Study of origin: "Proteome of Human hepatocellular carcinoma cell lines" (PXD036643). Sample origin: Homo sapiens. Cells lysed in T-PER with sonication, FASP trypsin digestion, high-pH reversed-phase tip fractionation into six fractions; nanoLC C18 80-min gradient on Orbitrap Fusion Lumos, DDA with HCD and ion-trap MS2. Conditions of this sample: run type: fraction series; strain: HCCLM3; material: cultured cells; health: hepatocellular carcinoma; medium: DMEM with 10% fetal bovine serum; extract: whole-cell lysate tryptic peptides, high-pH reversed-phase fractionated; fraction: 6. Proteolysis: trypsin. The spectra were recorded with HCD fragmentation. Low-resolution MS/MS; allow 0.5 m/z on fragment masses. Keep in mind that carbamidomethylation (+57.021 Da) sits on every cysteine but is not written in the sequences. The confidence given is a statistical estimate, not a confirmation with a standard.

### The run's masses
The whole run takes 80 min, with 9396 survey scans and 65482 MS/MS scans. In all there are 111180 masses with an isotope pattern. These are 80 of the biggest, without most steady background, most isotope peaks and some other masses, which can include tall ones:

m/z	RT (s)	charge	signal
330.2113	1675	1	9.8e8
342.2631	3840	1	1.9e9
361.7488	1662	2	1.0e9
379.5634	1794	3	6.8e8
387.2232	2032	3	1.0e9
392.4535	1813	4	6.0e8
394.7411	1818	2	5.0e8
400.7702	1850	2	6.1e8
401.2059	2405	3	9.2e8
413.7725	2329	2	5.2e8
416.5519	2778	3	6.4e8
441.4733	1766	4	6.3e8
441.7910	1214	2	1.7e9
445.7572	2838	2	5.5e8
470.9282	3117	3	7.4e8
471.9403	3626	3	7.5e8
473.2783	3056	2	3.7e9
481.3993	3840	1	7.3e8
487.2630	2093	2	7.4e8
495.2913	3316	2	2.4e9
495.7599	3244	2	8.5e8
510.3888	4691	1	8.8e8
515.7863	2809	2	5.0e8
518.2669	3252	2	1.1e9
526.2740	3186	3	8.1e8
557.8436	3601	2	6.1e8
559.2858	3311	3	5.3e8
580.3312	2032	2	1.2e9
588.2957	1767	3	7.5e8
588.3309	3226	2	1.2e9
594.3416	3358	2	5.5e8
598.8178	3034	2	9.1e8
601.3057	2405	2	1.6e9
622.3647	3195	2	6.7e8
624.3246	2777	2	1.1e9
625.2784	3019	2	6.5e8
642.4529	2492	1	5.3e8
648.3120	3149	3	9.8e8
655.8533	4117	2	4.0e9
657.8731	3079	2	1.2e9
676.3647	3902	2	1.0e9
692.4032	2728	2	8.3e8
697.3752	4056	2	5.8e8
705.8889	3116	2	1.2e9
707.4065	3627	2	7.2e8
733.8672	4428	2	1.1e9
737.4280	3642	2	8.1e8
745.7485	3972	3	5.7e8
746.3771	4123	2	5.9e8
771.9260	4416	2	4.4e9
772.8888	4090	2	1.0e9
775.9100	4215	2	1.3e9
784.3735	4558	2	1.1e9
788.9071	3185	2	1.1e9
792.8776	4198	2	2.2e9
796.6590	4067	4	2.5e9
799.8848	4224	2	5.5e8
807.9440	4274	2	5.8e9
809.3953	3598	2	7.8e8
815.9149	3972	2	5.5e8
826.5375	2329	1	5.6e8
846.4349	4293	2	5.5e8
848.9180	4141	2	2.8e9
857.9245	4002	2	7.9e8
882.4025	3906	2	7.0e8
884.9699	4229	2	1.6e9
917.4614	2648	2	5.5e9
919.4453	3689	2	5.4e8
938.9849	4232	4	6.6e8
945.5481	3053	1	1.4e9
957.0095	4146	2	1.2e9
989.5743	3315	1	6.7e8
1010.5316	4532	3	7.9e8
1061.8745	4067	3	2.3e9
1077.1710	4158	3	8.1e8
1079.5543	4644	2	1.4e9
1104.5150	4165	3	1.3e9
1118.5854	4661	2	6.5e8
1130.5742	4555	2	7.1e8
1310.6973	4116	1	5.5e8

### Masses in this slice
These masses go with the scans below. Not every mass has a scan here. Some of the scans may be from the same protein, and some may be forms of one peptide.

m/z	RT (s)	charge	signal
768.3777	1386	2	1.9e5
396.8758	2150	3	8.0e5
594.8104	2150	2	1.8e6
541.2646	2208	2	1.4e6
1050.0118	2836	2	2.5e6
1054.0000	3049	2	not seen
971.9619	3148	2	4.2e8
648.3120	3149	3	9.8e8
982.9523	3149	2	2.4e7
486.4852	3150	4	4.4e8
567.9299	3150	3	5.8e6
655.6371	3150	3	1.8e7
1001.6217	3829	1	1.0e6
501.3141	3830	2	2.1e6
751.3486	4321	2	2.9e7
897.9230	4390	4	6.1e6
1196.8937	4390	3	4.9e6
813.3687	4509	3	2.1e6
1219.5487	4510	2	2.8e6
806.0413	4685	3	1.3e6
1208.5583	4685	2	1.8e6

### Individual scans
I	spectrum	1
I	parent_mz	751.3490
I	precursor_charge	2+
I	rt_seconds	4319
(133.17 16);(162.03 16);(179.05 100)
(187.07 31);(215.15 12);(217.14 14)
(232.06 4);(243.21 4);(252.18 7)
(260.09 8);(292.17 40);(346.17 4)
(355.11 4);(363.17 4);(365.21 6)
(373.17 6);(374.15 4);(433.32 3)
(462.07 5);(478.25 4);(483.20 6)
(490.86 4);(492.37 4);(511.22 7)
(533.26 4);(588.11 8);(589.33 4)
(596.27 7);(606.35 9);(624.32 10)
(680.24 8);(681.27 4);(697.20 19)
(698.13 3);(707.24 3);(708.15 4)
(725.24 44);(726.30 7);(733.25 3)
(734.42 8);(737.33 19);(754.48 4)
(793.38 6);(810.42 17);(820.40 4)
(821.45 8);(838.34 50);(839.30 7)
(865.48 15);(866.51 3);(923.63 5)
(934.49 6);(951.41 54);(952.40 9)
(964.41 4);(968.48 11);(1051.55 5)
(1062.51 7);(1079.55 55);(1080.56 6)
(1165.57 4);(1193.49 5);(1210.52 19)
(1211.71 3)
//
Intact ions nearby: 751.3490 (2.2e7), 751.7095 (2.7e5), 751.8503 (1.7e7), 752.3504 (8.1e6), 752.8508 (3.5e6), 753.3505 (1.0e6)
Shortlist: {"DVMQNHLLQMLC": "99%"}
Fragment assignments:
162.03 y1-NH3+
179.05 y1+
187.07 a2+
215.15 b2+
292.17 y2+
346.17 b3+
533.26 y4-H2O+
588.11 b5+
697.20 a6+
707.24 b6-H2O+
708.15 b6-NH3+
725.24 b6+
726.30 b6+ isotope
810.42 a7+
820.40 b7-H2O+
838.34 b7+
839.30 b7+ isotope
934.49 b8-NH3+
951.41 b8+
952.40 b8+ isotope
1051.55 a9+
1062.51 b9-NH3+
1079.55 b9+
1080.56 b9+ isotope
1193.49 b10-NH3+
1210.52 b10+
1211.71 b10+ isotope

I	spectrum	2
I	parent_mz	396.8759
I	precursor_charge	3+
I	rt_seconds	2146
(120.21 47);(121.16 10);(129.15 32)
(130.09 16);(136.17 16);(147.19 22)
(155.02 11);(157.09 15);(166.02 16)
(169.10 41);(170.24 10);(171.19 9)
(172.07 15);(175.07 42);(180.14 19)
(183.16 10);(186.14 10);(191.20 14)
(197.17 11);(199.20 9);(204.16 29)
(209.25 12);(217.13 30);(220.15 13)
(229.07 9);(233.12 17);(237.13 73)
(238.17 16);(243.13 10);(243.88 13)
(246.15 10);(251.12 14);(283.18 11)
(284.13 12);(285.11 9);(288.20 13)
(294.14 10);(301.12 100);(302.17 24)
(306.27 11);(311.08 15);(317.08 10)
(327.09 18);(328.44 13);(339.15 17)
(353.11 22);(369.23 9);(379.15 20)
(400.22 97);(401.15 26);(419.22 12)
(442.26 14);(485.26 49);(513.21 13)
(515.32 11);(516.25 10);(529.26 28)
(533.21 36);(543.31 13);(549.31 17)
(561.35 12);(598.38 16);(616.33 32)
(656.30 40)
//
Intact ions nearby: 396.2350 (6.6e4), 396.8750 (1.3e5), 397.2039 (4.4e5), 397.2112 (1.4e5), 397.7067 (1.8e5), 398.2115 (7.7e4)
Shortlist: {"VHYLFGGNPGK": "99%"}
Fragment assignments:
120.21 imm(F)
129.15 y1-H2O+
136.17 imm(Y)
147.19 y1+
186.14 y2-H2O+
204.16 y2+
237.13 b2+
283.18 y3-H2O+
284.13 y3-NH3+
301.12 y3+
400.22 b3+
401.15 b3+ isotope
529.26 y6+

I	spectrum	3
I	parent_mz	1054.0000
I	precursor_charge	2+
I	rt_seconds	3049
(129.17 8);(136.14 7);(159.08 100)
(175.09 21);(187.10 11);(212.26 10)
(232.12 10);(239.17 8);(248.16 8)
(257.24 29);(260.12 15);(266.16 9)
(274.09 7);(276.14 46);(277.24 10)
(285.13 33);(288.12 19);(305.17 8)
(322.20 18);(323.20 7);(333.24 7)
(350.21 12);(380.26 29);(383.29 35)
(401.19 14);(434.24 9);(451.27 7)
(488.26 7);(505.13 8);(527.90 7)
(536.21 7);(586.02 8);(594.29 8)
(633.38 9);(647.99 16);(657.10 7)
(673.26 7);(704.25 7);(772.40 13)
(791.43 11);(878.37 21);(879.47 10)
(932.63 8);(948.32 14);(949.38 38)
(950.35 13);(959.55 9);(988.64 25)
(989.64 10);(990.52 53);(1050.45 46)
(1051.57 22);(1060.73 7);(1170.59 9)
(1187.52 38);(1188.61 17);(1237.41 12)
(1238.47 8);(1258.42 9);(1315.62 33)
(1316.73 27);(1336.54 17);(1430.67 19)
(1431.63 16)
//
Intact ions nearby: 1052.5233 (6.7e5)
Shortlist: {"LTWYLDGAHTASSAQACVR": "99%"}
Fragment assignments:
136.14 imm(Y)
159.08 imm(W)
175.09 y1+
187.10 a2+
274.09 y2+
383.29 b3-H2O+
401.19 b3+
434.24 y3+
488.26 y4-NH3+
505.13 y4+
536.21 a4+
594.29 y11++
633.38 y5+
704.25 y6+
772.40 y15++
791.43 y7+
878.37 y8+
879.47 y8+ isotope
949.38 y9+
950.35 y9+ isotope
988.64 y18-H2O++
1050.45 y10+
1051.57 y10+ isotope
1170.59 y11-NH3+
1187.52 y11+
1188.61 y11+ isotope
1258.42 y12+
1315.62 y13+
1316.73 y13+ isotope
1430.67 y14+
1431.63 y14+ isotope

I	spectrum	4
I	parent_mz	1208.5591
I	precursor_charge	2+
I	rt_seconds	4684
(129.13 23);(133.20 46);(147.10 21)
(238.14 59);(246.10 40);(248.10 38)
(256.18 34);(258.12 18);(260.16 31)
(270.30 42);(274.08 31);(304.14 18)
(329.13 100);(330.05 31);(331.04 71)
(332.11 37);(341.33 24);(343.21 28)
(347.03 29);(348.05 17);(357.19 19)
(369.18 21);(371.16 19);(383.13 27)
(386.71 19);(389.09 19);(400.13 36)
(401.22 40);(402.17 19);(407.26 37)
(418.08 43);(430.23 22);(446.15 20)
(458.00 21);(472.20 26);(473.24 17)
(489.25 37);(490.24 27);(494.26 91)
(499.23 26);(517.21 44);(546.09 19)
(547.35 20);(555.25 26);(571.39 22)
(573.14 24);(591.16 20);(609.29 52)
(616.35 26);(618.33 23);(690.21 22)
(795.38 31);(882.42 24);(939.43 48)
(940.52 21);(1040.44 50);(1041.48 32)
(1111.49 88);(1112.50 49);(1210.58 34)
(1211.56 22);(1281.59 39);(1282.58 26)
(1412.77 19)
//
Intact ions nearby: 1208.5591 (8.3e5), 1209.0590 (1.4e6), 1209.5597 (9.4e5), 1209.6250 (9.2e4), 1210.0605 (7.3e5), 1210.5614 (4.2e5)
Shortlist: {"VSCLGVTDDGMAVATGSWDSFLK": "99%"}
Fragment assignments:
129.13 y1-H2O+
147.10 y1+
260.16 y2+
329.13 b3-H2O+
347.03 b3+
407.26 y3+
489.25 a5+
494.26 y4+
499.23 b5-H2O+
517.21 b5+
609.29 y5+
616.35 b6+
795.38 y6+
882.42 y7+
939.43 y8+
940.52 y8+ isotope
1040.44 y9+
1041.48 y9+ isotope
1111.49 y10+
1112.50 y10+ isotope
1210.58 y11+
1211.56 y11+ isotope
1281.59 y12+
1282.58 y12+ isotope
1412.77 y13+

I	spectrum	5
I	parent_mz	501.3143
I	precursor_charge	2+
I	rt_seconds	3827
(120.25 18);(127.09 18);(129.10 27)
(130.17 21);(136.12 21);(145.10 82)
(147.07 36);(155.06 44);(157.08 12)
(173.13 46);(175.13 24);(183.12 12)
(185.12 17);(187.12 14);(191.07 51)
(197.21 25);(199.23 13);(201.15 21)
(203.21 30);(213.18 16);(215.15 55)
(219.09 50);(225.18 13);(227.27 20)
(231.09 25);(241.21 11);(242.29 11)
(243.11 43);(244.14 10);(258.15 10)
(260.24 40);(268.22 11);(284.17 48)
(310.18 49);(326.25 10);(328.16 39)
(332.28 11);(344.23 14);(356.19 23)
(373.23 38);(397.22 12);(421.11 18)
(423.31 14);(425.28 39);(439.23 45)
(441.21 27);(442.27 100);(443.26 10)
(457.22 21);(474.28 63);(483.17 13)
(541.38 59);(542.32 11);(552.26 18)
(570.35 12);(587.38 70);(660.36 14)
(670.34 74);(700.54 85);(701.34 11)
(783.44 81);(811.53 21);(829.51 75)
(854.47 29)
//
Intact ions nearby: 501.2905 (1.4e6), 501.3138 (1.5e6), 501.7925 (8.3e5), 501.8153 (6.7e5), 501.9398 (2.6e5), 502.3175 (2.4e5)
Shortlist: {"ATELLTLLK": "99%"}
Fragment assignments:
129.10 y1-H2O+
145.10 a2+
147.07 y1+
155.06 b2-H2O+
173.13 b2+
260.24 y2+
284.17 b3-H2O+
356.19 y3-NH3+
373.23 y3+
397.22 b4-H2O+
474.28 y4+
570.35 y5-NH3+
587.38 y5+
700.54 y6+
811.53 y7-H2O+
829.51 y7+

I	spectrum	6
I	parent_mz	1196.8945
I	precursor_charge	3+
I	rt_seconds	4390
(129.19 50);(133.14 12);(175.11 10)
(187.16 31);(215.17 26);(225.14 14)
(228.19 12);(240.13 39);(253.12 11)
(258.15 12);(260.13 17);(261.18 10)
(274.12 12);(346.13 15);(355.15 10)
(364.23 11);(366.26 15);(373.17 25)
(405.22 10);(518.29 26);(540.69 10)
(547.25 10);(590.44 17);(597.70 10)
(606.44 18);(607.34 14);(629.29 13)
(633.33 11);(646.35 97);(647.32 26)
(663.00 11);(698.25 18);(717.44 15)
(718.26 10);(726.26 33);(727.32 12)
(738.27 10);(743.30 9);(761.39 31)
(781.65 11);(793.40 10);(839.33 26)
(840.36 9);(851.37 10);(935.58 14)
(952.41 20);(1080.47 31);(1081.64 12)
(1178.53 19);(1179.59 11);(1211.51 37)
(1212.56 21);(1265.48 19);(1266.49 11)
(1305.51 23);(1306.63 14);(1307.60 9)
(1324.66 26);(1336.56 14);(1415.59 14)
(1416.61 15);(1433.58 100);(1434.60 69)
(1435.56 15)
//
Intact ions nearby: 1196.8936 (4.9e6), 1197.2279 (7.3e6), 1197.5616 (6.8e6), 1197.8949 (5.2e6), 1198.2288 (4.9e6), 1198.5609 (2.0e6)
Shortlist: {"DVMQN[Deamidated]HLLQMLCLVAMEKPASTNSDDVRDEK": "70%", "DVMQ[Deamidated]NHLLQMLCLVAMEKPASTNSDDVRDEK": "25%"}
Fragment assignments, assuming the first:
129.19 y1-H2O+
187.16 a2+
215.17 b2+
258.15 y2-H2O+
274.12 y4++
346.13 b3+
373.17 y3-H2O+
540.69 b9++
547.25 y4+
606.44 b10++
629.29 y5-NH3+
633.33 y11++
646.35 y5+
647.32 y5+ isotope
663.00 b11++
698.25 a6+
717.44 y13++
726.26 b6+
727.32 b6+ isotope
743.30 y6-H2O+ or b12++
761.39 y6+
793.40 y21+++
839.33 b7+
840.36 b7+ isotope
952.41 b8+
1080.47 b9+
1081.64 b9+ isotope
1178.53 y10+
1179.59 y10+ isotope
1211.51 b10+
1212.56 b10+ isotope
1265.48 y11+
1266.49 y11+ isotope
1324.66 b11+
1336.56 y12+
1415.59 y13-H2O+
1416.61 y13-NH3+
1433.58 y13+
1434.60 y13+ isotope

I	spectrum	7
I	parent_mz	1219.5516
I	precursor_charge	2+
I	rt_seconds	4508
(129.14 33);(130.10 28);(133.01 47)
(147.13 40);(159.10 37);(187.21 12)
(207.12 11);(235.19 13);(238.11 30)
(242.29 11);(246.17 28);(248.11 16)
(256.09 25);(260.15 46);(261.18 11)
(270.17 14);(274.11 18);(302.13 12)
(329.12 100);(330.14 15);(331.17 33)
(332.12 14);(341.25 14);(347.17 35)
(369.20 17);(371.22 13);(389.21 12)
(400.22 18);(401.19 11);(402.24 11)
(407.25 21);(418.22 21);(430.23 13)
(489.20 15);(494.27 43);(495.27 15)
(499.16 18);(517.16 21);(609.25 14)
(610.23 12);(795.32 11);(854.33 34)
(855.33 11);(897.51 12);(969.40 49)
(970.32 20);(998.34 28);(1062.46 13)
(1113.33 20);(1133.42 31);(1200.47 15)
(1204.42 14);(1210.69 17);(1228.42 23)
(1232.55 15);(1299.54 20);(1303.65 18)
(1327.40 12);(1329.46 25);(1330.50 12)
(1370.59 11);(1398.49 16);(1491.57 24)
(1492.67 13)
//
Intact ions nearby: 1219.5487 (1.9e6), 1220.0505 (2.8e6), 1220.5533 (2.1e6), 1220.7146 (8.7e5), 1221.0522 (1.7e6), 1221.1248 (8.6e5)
Compared with scan 4, the neutral mass is about 21.99 Da heavier. Shared peaks include that scan's b3+, b5+, y1+, y2+, y3+, y4+, y5+ and y6+.
Shortlist: {"VSCLGVTDDGMAVATGSWDSFLK with a sodium ion in place of a proton (+21.982 Da); the site is not settled": "90%"}
Fragment assignments:
129.14 y1-H2O+
147.13 y1+
187.21 b2+
260.15 y2+
329.12 b3-H2O+
347.17 b3+
389.21 y3-H2O+
407.25 y3+
489.20 a5+
494.27 y4+
495.27 y4+ isotope
499.16 b5-H2O+
517.16 b5+
609.25 y5+
795.32 y6+
854.33 b8+
855.33 b8+ isotope
969.40 b9+
970.32 b9+ isotope
998.34 a10+
1200.47 a12+
1228.42 b12+
1299.54 a13+
1327.40 b13+
1370.59 a14+
1398.49 b14+

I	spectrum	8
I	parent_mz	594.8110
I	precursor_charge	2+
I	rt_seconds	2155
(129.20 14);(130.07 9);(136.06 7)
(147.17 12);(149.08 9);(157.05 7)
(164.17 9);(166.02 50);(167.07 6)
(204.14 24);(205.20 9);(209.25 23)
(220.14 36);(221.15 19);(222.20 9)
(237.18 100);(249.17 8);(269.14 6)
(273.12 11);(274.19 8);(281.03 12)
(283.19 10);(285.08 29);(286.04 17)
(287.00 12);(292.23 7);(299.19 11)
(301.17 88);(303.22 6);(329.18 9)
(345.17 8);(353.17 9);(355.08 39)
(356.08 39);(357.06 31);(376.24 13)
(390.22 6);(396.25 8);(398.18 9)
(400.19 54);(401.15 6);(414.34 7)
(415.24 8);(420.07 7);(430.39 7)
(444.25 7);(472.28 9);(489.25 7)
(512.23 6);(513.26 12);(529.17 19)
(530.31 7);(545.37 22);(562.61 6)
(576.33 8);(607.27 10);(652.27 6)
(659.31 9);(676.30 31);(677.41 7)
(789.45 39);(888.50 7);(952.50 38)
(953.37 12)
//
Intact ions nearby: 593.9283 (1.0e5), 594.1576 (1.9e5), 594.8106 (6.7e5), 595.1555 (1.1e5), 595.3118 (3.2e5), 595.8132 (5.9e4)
The same neutral mass as scan 2, in a different charge state and at about the same time. The peaks in common include that scan's b2+, b3+, y1+, y2+, y3+ and y6+.
Shortlist: {"VHYLFGGNPGK": "99%"}
Fragment assignments:
136.06 imm(Y)
147.17 y1+
204.14 y2+
209.25 a2+
237.18 b2+
283.19 y3-H2O+
301.17 y3+
398.18 y4-NH3+
400.19 b3+
401.15 b3+ isotope
415.24 y4+
472.28 y5+
512.23 y6-NH3+
513.26 b4+
529.17 y6+
530.31 y6+ isotope
545.37 y10++
659.31 y7-NH3+
676.30 y7+
677.41 y7+ isotope
789.45 y8+
888.50 b8+
952.50 y9+
953.37 y9+ isotope

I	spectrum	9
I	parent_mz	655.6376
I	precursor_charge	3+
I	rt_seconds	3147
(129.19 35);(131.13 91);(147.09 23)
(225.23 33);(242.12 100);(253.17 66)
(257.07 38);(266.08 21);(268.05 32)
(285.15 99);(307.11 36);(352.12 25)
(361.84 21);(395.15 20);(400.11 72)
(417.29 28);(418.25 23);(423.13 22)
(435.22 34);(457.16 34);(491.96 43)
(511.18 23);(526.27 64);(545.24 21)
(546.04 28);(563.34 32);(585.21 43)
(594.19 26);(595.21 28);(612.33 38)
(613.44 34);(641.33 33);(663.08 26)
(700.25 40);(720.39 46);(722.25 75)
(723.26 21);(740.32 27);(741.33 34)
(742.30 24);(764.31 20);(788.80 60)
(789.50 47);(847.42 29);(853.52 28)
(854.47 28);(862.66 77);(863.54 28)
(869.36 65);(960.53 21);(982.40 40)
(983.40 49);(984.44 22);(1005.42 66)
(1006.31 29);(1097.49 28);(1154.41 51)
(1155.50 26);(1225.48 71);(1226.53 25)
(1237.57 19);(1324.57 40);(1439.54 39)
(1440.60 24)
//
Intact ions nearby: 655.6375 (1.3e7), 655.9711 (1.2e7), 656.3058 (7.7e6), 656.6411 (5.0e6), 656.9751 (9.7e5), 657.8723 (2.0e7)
Shortlist: {"LQFHDVAGDIFHQQCK + a sodium ion in place of a proton (+21.982 Da) (site open)": "90%"}
Fragment assignments:
147.09 y1+
242.12 b2+
307.11 y2+
361.84 b6-H2O++
435.22 y3+
511.18 b13+++
526.27 b4+
545.24 y4-H2O+
563.34 y4+
641.33 b5+
663.08 y11++
700.25 y5+
720.39 y12++
740.32 b6+
788.80 y13++
847.42 y6+
853.52 y14-H2O++
862.66 y14++
960.53 y7+
1005.42 b9+
1006.31 b9+ isotope
1097.49 y8+
1154.41 y9+
1155.50 y9+ isotope
1225.48 y10+
1226.53 y10+ isotope
1237.57 a11+
1324.57 y11+
1439.54 y12+
1440.60 y12+ isotope

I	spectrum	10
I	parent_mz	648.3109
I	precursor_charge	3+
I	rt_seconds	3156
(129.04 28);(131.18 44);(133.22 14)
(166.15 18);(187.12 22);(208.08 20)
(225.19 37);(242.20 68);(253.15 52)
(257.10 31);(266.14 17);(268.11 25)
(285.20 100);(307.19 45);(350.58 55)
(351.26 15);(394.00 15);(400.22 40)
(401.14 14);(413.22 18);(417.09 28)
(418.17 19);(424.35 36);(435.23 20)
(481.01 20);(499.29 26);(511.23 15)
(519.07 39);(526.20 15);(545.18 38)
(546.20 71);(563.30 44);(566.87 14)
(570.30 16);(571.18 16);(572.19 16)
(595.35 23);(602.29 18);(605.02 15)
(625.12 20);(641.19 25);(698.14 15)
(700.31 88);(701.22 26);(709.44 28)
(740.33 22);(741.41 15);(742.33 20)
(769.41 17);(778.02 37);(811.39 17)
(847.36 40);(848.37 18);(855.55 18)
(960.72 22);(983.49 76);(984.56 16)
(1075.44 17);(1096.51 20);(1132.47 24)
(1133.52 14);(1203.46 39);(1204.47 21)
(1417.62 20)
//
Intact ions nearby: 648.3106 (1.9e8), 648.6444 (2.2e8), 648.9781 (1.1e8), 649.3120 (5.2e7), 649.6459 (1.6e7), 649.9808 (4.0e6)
Relative to scan 9, this peptide measures about 21.98 Da lighter. Shared peaks include scan 9's b4+, b5+, b6+, y2+, y3+, y4+, y5+ and y6+. Moved by the same mass: scan 9's b9+ to 983.49, y8+ to 1075.44, y9+ to 1132.47, y10+ to 1203.46, y12+ to 1417.62.
Shortlist: {"LQFHDVAGDIFHQQCK": "99%"}
Fragment assignments:
129.04 y1-H2O+
225.19 b2-NH3+
242.20 b2+
307.19 y2+
424.35 y6++
435.23 y3+
481.01 y7++
519.07 y13+++
526.20 b4+
545.18 y4-H2O+
563.30 y4+
566.87 y9++
602.29 y10++
641.19 b5+
700.31 y5+
701.22 y5+ isotope
709.44 y12++
740.33 b6+
778.02 y13++
811.39 b7+
847.36 y6+
848.37 y6+ isotope
983.49 b9+
984.56 b9+ isotope
1075.44 y8+
1096.51 b10+
1132.47 y9+
1133.52 y9+ isotope
1203.46 y10+
1204.47 y10+ isotope
1417.62 y12+

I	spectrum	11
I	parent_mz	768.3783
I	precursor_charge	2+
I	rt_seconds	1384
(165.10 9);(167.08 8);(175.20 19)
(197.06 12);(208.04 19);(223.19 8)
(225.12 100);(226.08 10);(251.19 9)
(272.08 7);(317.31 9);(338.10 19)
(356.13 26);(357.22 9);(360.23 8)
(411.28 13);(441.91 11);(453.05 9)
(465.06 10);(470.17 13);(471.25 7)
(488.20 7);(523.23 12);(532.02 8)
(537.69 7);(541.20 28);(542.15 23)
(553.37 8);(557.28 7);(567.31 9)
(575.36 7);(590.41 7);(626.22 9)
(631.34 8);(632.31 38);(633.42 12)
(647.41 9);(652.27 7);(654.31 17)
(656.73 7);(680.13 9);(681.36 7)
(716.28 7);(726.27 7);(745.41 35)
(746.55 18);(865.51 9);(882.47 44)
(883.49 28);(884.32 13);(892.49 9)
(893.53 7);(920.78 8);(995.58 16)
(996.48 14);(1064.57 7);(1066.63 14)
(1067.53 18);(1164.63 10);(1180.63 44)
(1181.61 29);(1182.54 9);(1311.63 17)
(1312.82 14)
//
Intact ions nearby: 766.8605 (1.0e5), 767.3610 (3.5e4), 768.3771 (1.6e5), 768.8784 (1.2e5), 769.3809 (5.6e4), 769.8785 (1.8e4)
Shortlist: {"SHMNALHLGSQANR": "99%"}
Fragment assignments:
175.20 y1+
197.06 a2+
225.12 b2+
272.08 y2-NH3+
338.10 b3-H2O+
356.13 b3+
357.22 b3+ isotope
360.23 y3+
441.91 y8++
470.17 b4+
488.20 y4+
523.23 b5-H2O+
541.20 b5+
557.28 y5-H2O+
575.36 y5+
626.22 a6+
632.31 y6+
633.42 y6+ isotope
654.31 b6+
745.41 y7+
746.55 y7+ isotope
882.47 y8+
883.49 y8+ isotope
995.58 y9+
1066.63 y10+
1180.63 y11+
1181.61 y11+ isotope
1311.63 y12+
1312.82 y12+ isotope

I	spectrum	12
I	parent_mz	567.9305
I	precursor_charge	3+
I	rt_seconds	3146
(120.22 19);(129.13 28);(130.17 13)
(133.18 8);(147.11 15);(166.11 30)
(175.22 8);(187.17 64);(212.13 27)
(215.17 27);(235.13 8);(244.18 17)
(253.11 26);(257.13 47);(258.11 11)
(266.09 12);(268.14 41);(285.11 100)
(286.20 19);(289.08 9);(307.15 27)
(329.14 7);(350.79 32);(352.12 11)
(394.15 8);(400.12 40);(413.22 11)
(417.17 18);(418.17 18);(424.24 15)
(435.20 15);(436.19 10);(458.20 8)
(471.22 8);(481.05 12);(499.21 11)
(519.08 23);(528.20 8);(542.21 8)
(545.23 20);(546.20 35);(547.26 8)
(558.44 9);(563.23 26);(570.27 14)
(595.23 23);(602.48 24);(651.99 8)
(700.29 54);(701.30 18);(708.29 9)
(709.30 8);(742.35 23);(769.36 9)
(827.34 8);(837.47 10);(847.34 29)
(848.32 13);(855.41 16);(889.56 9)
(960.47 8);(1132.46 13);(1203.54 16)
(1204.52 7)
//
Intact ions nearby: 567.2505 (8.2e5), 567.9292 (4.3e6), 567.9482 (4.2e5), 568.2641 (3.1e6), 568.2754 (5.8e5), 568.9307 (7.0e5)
Compared with scan 10, the neutral mass is about 241.14 Da lighter. The two peak together, so the shorter may have broken off the longer in the ion source. The peaks in common include that scan's y3+, y4+, y5+, y6+, y6++, y9+, y10+ and y10++. Shifted by that mass: that scan's b4+ to 285.11 (b2+ here), b5+ to 400.12 (b3+ here), b6+ to 499.21 (b4+ here), b9+ to 742.35 (b7+ here), b10+ to 855.41 (b8+ here).
Shortlist: {"FHDVAGDIFHQQCK": "99%"}
Fragment assignments:
129.13 y1-H2O+
147.11 y1+
257.13 a2+
285.11 b2+
289.08 y2-H2O+
307.15 y2+
350.79 y5++
400.12 b3+
417.17 y3-H2O+
418.17 y3-NH3+
424.24 y6++
435.20 y3+
471.22 a4+
499.21 b4+
542.21 a5+
545.23 y4-H2O+
546.20 y4-NH3+
547.26 y4-NH3+ isotope
563.23 y4+
570.27 b5+ or b10++
602.48 y10++
651.99 y11++
700.29 y5+
701.30 y5+ isotope
742.35 b7+
827.34 a8+
847.34 y6+
848.32 y6+ isotope
855.41 b8+
960.47 y7+
1132.46 y9+
1203.54 y10+
1204.52 y10+ isotope

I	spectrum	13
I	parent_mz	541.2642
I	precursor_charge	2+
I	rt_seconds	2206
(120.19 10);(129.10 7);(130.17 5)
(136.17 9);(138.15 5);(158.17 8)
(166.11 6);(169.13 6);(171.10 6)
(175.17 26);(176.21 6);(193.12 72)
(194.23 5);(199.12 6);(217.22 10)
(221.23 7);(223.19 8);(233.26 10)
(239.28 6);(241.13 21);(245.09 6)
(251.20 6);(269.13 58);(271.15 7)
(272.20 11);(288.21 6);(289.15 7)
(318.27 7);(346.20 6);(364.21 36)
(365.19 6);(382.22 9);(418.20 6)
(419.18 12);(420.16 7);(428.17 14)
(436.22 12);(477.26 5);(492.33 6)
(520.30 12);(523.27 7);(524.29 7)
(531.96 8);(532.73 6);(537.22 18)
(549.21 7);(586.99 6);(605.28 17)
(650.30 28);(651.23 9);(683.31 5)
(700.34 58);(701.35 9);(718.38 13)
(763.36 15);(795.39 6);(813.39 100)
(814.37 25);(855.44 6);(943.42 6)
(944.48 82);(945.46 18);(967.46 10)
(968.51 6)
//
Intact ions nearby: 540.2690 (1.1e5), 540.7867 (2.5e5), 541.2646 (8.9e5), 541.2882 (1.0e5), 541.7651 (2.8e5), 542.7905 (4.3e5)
Shortlist: {"HMIYTFGGR": "99%"}
Fragment assignments:
120.19 imm(F)
136.17 imm(Y)
158.17 y1-NH3+
175.17 y1+
241.13 a2+
251.20 b2-H2O+
269.13 b2+
271.15 y3-H2O+
272.20 y3-NH3+
289.15 y3+
364.21 b3-H2O+
382.22 b3+
418.20 y4-H2O+
419.18 y4-NH3+
436.22 y4+
520.30 y5-NH3+
537.22 y5+
683.31 y6-NH3+
700.34 y6+
701.35 y6+ isotope
795.39 y7-H2O+
813.39 y7+
814.37 y7+ isotope
944.48 y8+
945.46 y8+ isotope

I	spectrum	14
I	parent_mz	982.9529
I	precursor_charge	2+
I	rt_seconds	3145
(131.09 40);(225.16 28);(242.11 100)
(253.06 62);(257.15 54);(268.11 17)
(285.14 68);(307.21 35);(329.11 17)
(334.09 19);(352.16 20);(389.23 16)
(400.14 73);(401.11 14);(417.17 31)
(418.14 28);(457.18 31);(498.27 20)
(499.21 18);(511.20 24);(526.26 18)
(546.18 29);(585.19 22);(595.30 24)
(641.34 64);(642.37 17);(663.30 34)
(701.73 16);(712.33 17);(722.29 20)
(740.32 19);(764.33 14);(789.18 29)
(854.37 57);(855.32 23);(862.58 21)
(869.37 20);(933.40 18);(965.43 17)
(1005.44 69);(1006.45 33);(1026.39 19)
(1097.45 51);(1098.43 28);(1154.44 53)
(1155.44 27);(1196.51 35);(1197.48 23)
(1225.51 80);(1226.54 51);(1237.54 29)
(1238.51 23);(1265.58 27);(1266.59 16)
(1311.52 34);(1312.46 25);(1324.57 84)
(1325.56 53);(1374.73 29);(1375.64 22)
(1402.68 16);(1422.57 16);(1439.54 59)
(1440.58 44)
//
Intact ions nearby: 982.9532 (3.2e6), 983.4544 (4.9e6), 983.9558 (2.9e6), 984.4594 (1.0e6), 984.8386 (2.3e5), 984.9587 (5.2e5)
Same neutral mass as scan 9, in a different charge state and at about the same time. Shared peaks include scan 9's y2+, y8+, y9+, y10+, y11+, y11++, y12+ and y14++.
Shortlist: {"LQFHDVAGDIFHQQCK and a sodium ion in place of a proton (+21.982 Da), position not fixed by the fragments": "90%"}
Fragment assignments:
225.16 b2-NH3+
242.11 b2+
307.21 y2+
389.23 b3+
417.17 y3-H2O+
498.27 a4+
526.26 b4+
546.18 y4-NH3+
641.34 b5+
642.37 b5+ isotope
663.30 y11++
712.33 a6+
722.29 b6-H2O+
740.32 b6+
862.58 y14++
1005.44 b9+
1006.45 b9+ isotope
1097.45 y8+
1098.43 y8+ isotope
1154.44 y9+
1155.44 y9+ isotope
1225.51 y10+
1226.54 y10+ isotope
1237.54 a11+
1265.58 b11+
1266.59 b11+ isotope
1324.57 y11+
1325.56 y11+ isotope
1402.68 b12+
1422.57 y12-NH3+
1439.54 y12+
1440.58 y12+ isotope

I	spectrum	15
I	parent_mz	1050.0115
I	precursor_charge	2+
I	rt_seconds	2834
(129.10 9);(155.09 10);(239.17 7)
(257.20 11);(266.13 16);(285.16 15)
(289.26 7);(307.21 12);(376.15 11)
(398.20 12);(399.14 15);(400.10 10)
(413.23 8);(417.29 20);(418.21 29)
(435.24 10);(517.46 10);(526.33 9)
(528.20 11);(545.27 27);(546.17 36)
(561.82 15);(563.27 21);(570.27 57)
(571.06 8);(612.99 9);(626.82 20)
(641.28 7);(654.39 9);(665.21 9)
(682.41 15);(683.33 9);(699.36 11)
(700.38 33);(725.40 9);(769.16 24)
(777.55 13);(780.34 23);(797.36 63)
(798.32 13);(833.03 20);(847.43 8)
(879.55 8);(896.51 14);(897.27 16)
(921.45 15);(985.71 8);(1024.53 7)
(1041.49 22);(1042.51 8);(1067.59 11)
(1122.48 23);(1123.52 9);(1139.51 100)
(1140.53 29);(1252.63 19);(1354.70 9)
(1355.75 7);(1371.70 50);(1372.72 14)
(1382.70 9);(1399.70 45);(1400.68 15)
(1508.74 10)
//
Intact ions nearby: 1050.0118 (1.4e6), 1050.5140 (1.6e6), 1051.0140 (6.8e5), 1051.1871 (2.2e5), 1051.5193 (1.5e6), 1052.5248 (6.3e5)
Compared with scan 10, this peptide measures about 156.10 Da heavier. Shared peaks include scan 10's y2+, y3+, y4+, y5+ and y6+. Moved by the same mass: that scan's b2+ to 398.20 (b3+ here), b4+ to 682.41 (b5+ here), b5+ to 797.36 (b6+ here), b6+ to 896.51 (b7+ here), b9+ to 1139.51 (b10+ here).
Shortlist: {"RLQFHDVAGDIFHQQCK": "99%"}
Fragment assignments:
129.10 a1+ or y1-H2O+
289.26 y2-H2O+
307.21 y2+
398.20 b3+
418.21 y3-NH3+
435.24 y3+
528.20 b4-NH3+
545.27 b4+
546.17 y4-NH3+
563.27 y4+
570.27 b10++
626.82 b11++
654.39 a5+
682.41 b5+
700.38 y5+
780.34 b6-NH3+
797.36 b6+
798.32 b6+ isotope
833.03 b14++
847.43 y6+
879.55 b7-NH3+
896.51 b7+
1024.53 b9+
1122.48 b10-NH3+
1123.52 b10-NH3+ isotope
1139.51 b10+
1140.53 b10+ isotope
1252.63 b11+
1371.70 a12+
1382.70 b12-NH3+
1399.70 b12+
1400.68 b12+ isotope
1508.74 a13+

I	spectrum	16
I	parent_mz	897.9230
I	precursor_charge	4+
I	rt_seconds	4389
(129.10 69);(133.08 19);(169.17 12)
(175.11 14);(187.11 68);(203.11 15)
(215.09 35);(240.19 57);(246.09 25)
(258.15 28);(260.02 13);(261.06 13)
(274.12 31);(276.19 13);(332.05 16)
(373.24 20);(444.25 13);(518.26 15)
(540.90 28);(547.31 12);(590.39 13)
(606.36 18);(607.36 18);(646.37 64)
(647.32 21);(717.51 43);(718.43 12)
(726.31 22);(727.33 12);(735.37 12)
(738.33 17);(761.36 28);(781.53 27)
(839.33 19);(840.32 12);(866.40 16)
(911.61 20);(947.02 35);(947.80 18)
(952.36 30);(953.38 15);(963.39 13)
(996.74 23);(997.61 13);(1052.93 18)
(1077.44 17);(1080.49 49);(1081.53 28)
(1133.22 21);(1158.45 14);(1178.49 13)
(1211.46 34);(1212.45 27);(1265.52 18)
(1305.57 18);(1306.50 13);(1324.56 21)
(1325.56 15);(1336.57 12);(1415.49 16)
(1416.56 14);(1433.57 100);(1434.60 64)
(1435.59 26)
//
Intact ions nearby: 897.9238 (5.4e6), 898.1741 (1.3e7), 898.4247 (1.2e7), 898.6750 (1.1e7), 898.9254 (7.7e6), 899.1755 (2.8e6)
Shortlist: {"DVMQN[Deamidated]HLLQMLCLVAMEKPASTNSDDVRDEK": "65%", "DVMQ[Deamidated]NHLLQMLCLVAMEKPASTNSDDVRDEK": "30%"}
Fragment assignments, assuming the first:
129.10 y1-H2O+
187.11 a2+
215.09 b2+
258.15 y2-H2O+
274.12 y4++
276.19 y2+
373.24 y3-H2O+
540.90 b9++
547.31 y4+
606.36 b10++
646.37 y5+
647.32 y5+ isotope
717.51 y13++
726.31 b6+
727.33 b6+ isotope
761.36 y6+
781.53 y14++
839.33 b7+
840.32 b7+ isotope
911.61 y16++
947.02 y17++
952.36 b8+
953.38 b8+ isotope
963.39 y8+
996.74 y18++
1052.93 y19++
1077.44 y9+
1080.49 b9+
1081.53 b9+ isotope
1133.22 y20++
1178.49 y10+
1211.46 b10+
1212.45 b10+ isotope
1265.52 y11+
1324.56 b11+
1325.56 b11+ isotope
1336.57 y12+
1433.57 y13+
1434.60 y13+ isotope

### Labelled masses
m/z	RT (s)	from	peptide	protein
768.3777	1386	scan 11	SHMNALHLGSQANR	G6PD
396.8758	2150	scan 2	VHYLFGGNPGK	MKLN1
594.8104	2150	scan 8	VHYLFGGNPGK	MKLN1
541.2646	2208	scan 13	HMIYTFGGR	MKLN1
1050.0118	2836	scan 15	RLQFHDVAGDIFHQQCK	G6PD
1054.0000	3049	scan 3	LTWYLDGAHTASSAQACVR	FPGS
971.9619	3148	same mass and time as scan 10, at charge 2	LQFHDVAGDIFHQQCK	G6PD
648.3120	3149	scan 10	LQFHDVAGDIFHQQCK	G6PD
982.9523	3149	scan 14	LQFHDVAGDIFHQQCK plus a sodium ion in place of a proton (+21.982 Da), site not determined	G6PD
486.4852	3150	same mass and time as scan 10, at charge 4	LQFHDVAGDIFHQQCK	G6PD
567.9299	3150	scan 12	FHDVAGDIFHQQCK	G6PD
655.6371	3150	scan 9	LQFHDVAGDIFHQQCK with a sodium ion in place of a proton (+21.982 Da) (unlocalised)	G6PD
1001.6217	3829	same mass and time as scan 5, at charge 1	ATELLTLLK	AP5Z1
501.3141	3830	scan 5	ATELLTLLK	AP5Z1
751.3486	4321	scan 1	DVMQNHLLQMLC	G6PD
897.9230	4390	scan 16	DVMQN[Deamidated]HLLQMLCLVAMEKPASTNSDDVRDEK (site uncertain)	G6PD
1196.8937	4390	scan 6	DVMQN[Deamidated]HLLQMLCLVAMEKPASTNSDDVRDEK (site uncertain)	G6PD
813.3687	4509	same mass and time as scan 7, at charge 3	VSCLGVTDDGMAVATGSWDSFLK plus a sodium ion in place of a proton (+21.982 Da), site not determined	GNB2 (or a close relative)
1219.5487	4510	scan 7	VSCLGVTDDGMAVATGSWDSFLK plus a sodium ion in place of a proton (+21.982 Da), site not determined	GNB2 (or a close relative)
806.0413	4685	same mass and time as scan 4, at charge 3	VSCLGVTDDGMAVATGSWDSFLK	GNB2 (or a close relative)
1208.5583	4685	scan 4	VSCLGVTDDGMAVATGSWDSFLK	GNB2 (or a close relative)

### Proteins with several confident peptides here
- Scans 1, 6, 9, 10, 11, 12, 14, 15 and 16: 6 peptides of Glucose-6-phosphate 1-dehydrogenase (G6PD, P11413). These scans cover residues 123-136, 258-288 and 370-386 of its 515 residues.
- Scans 2, 8 and 13: 2 peptides of Muskelin (MKLN1, Q9UL63). These scans cover residues 399-407 and 597-607 of its 735 residues.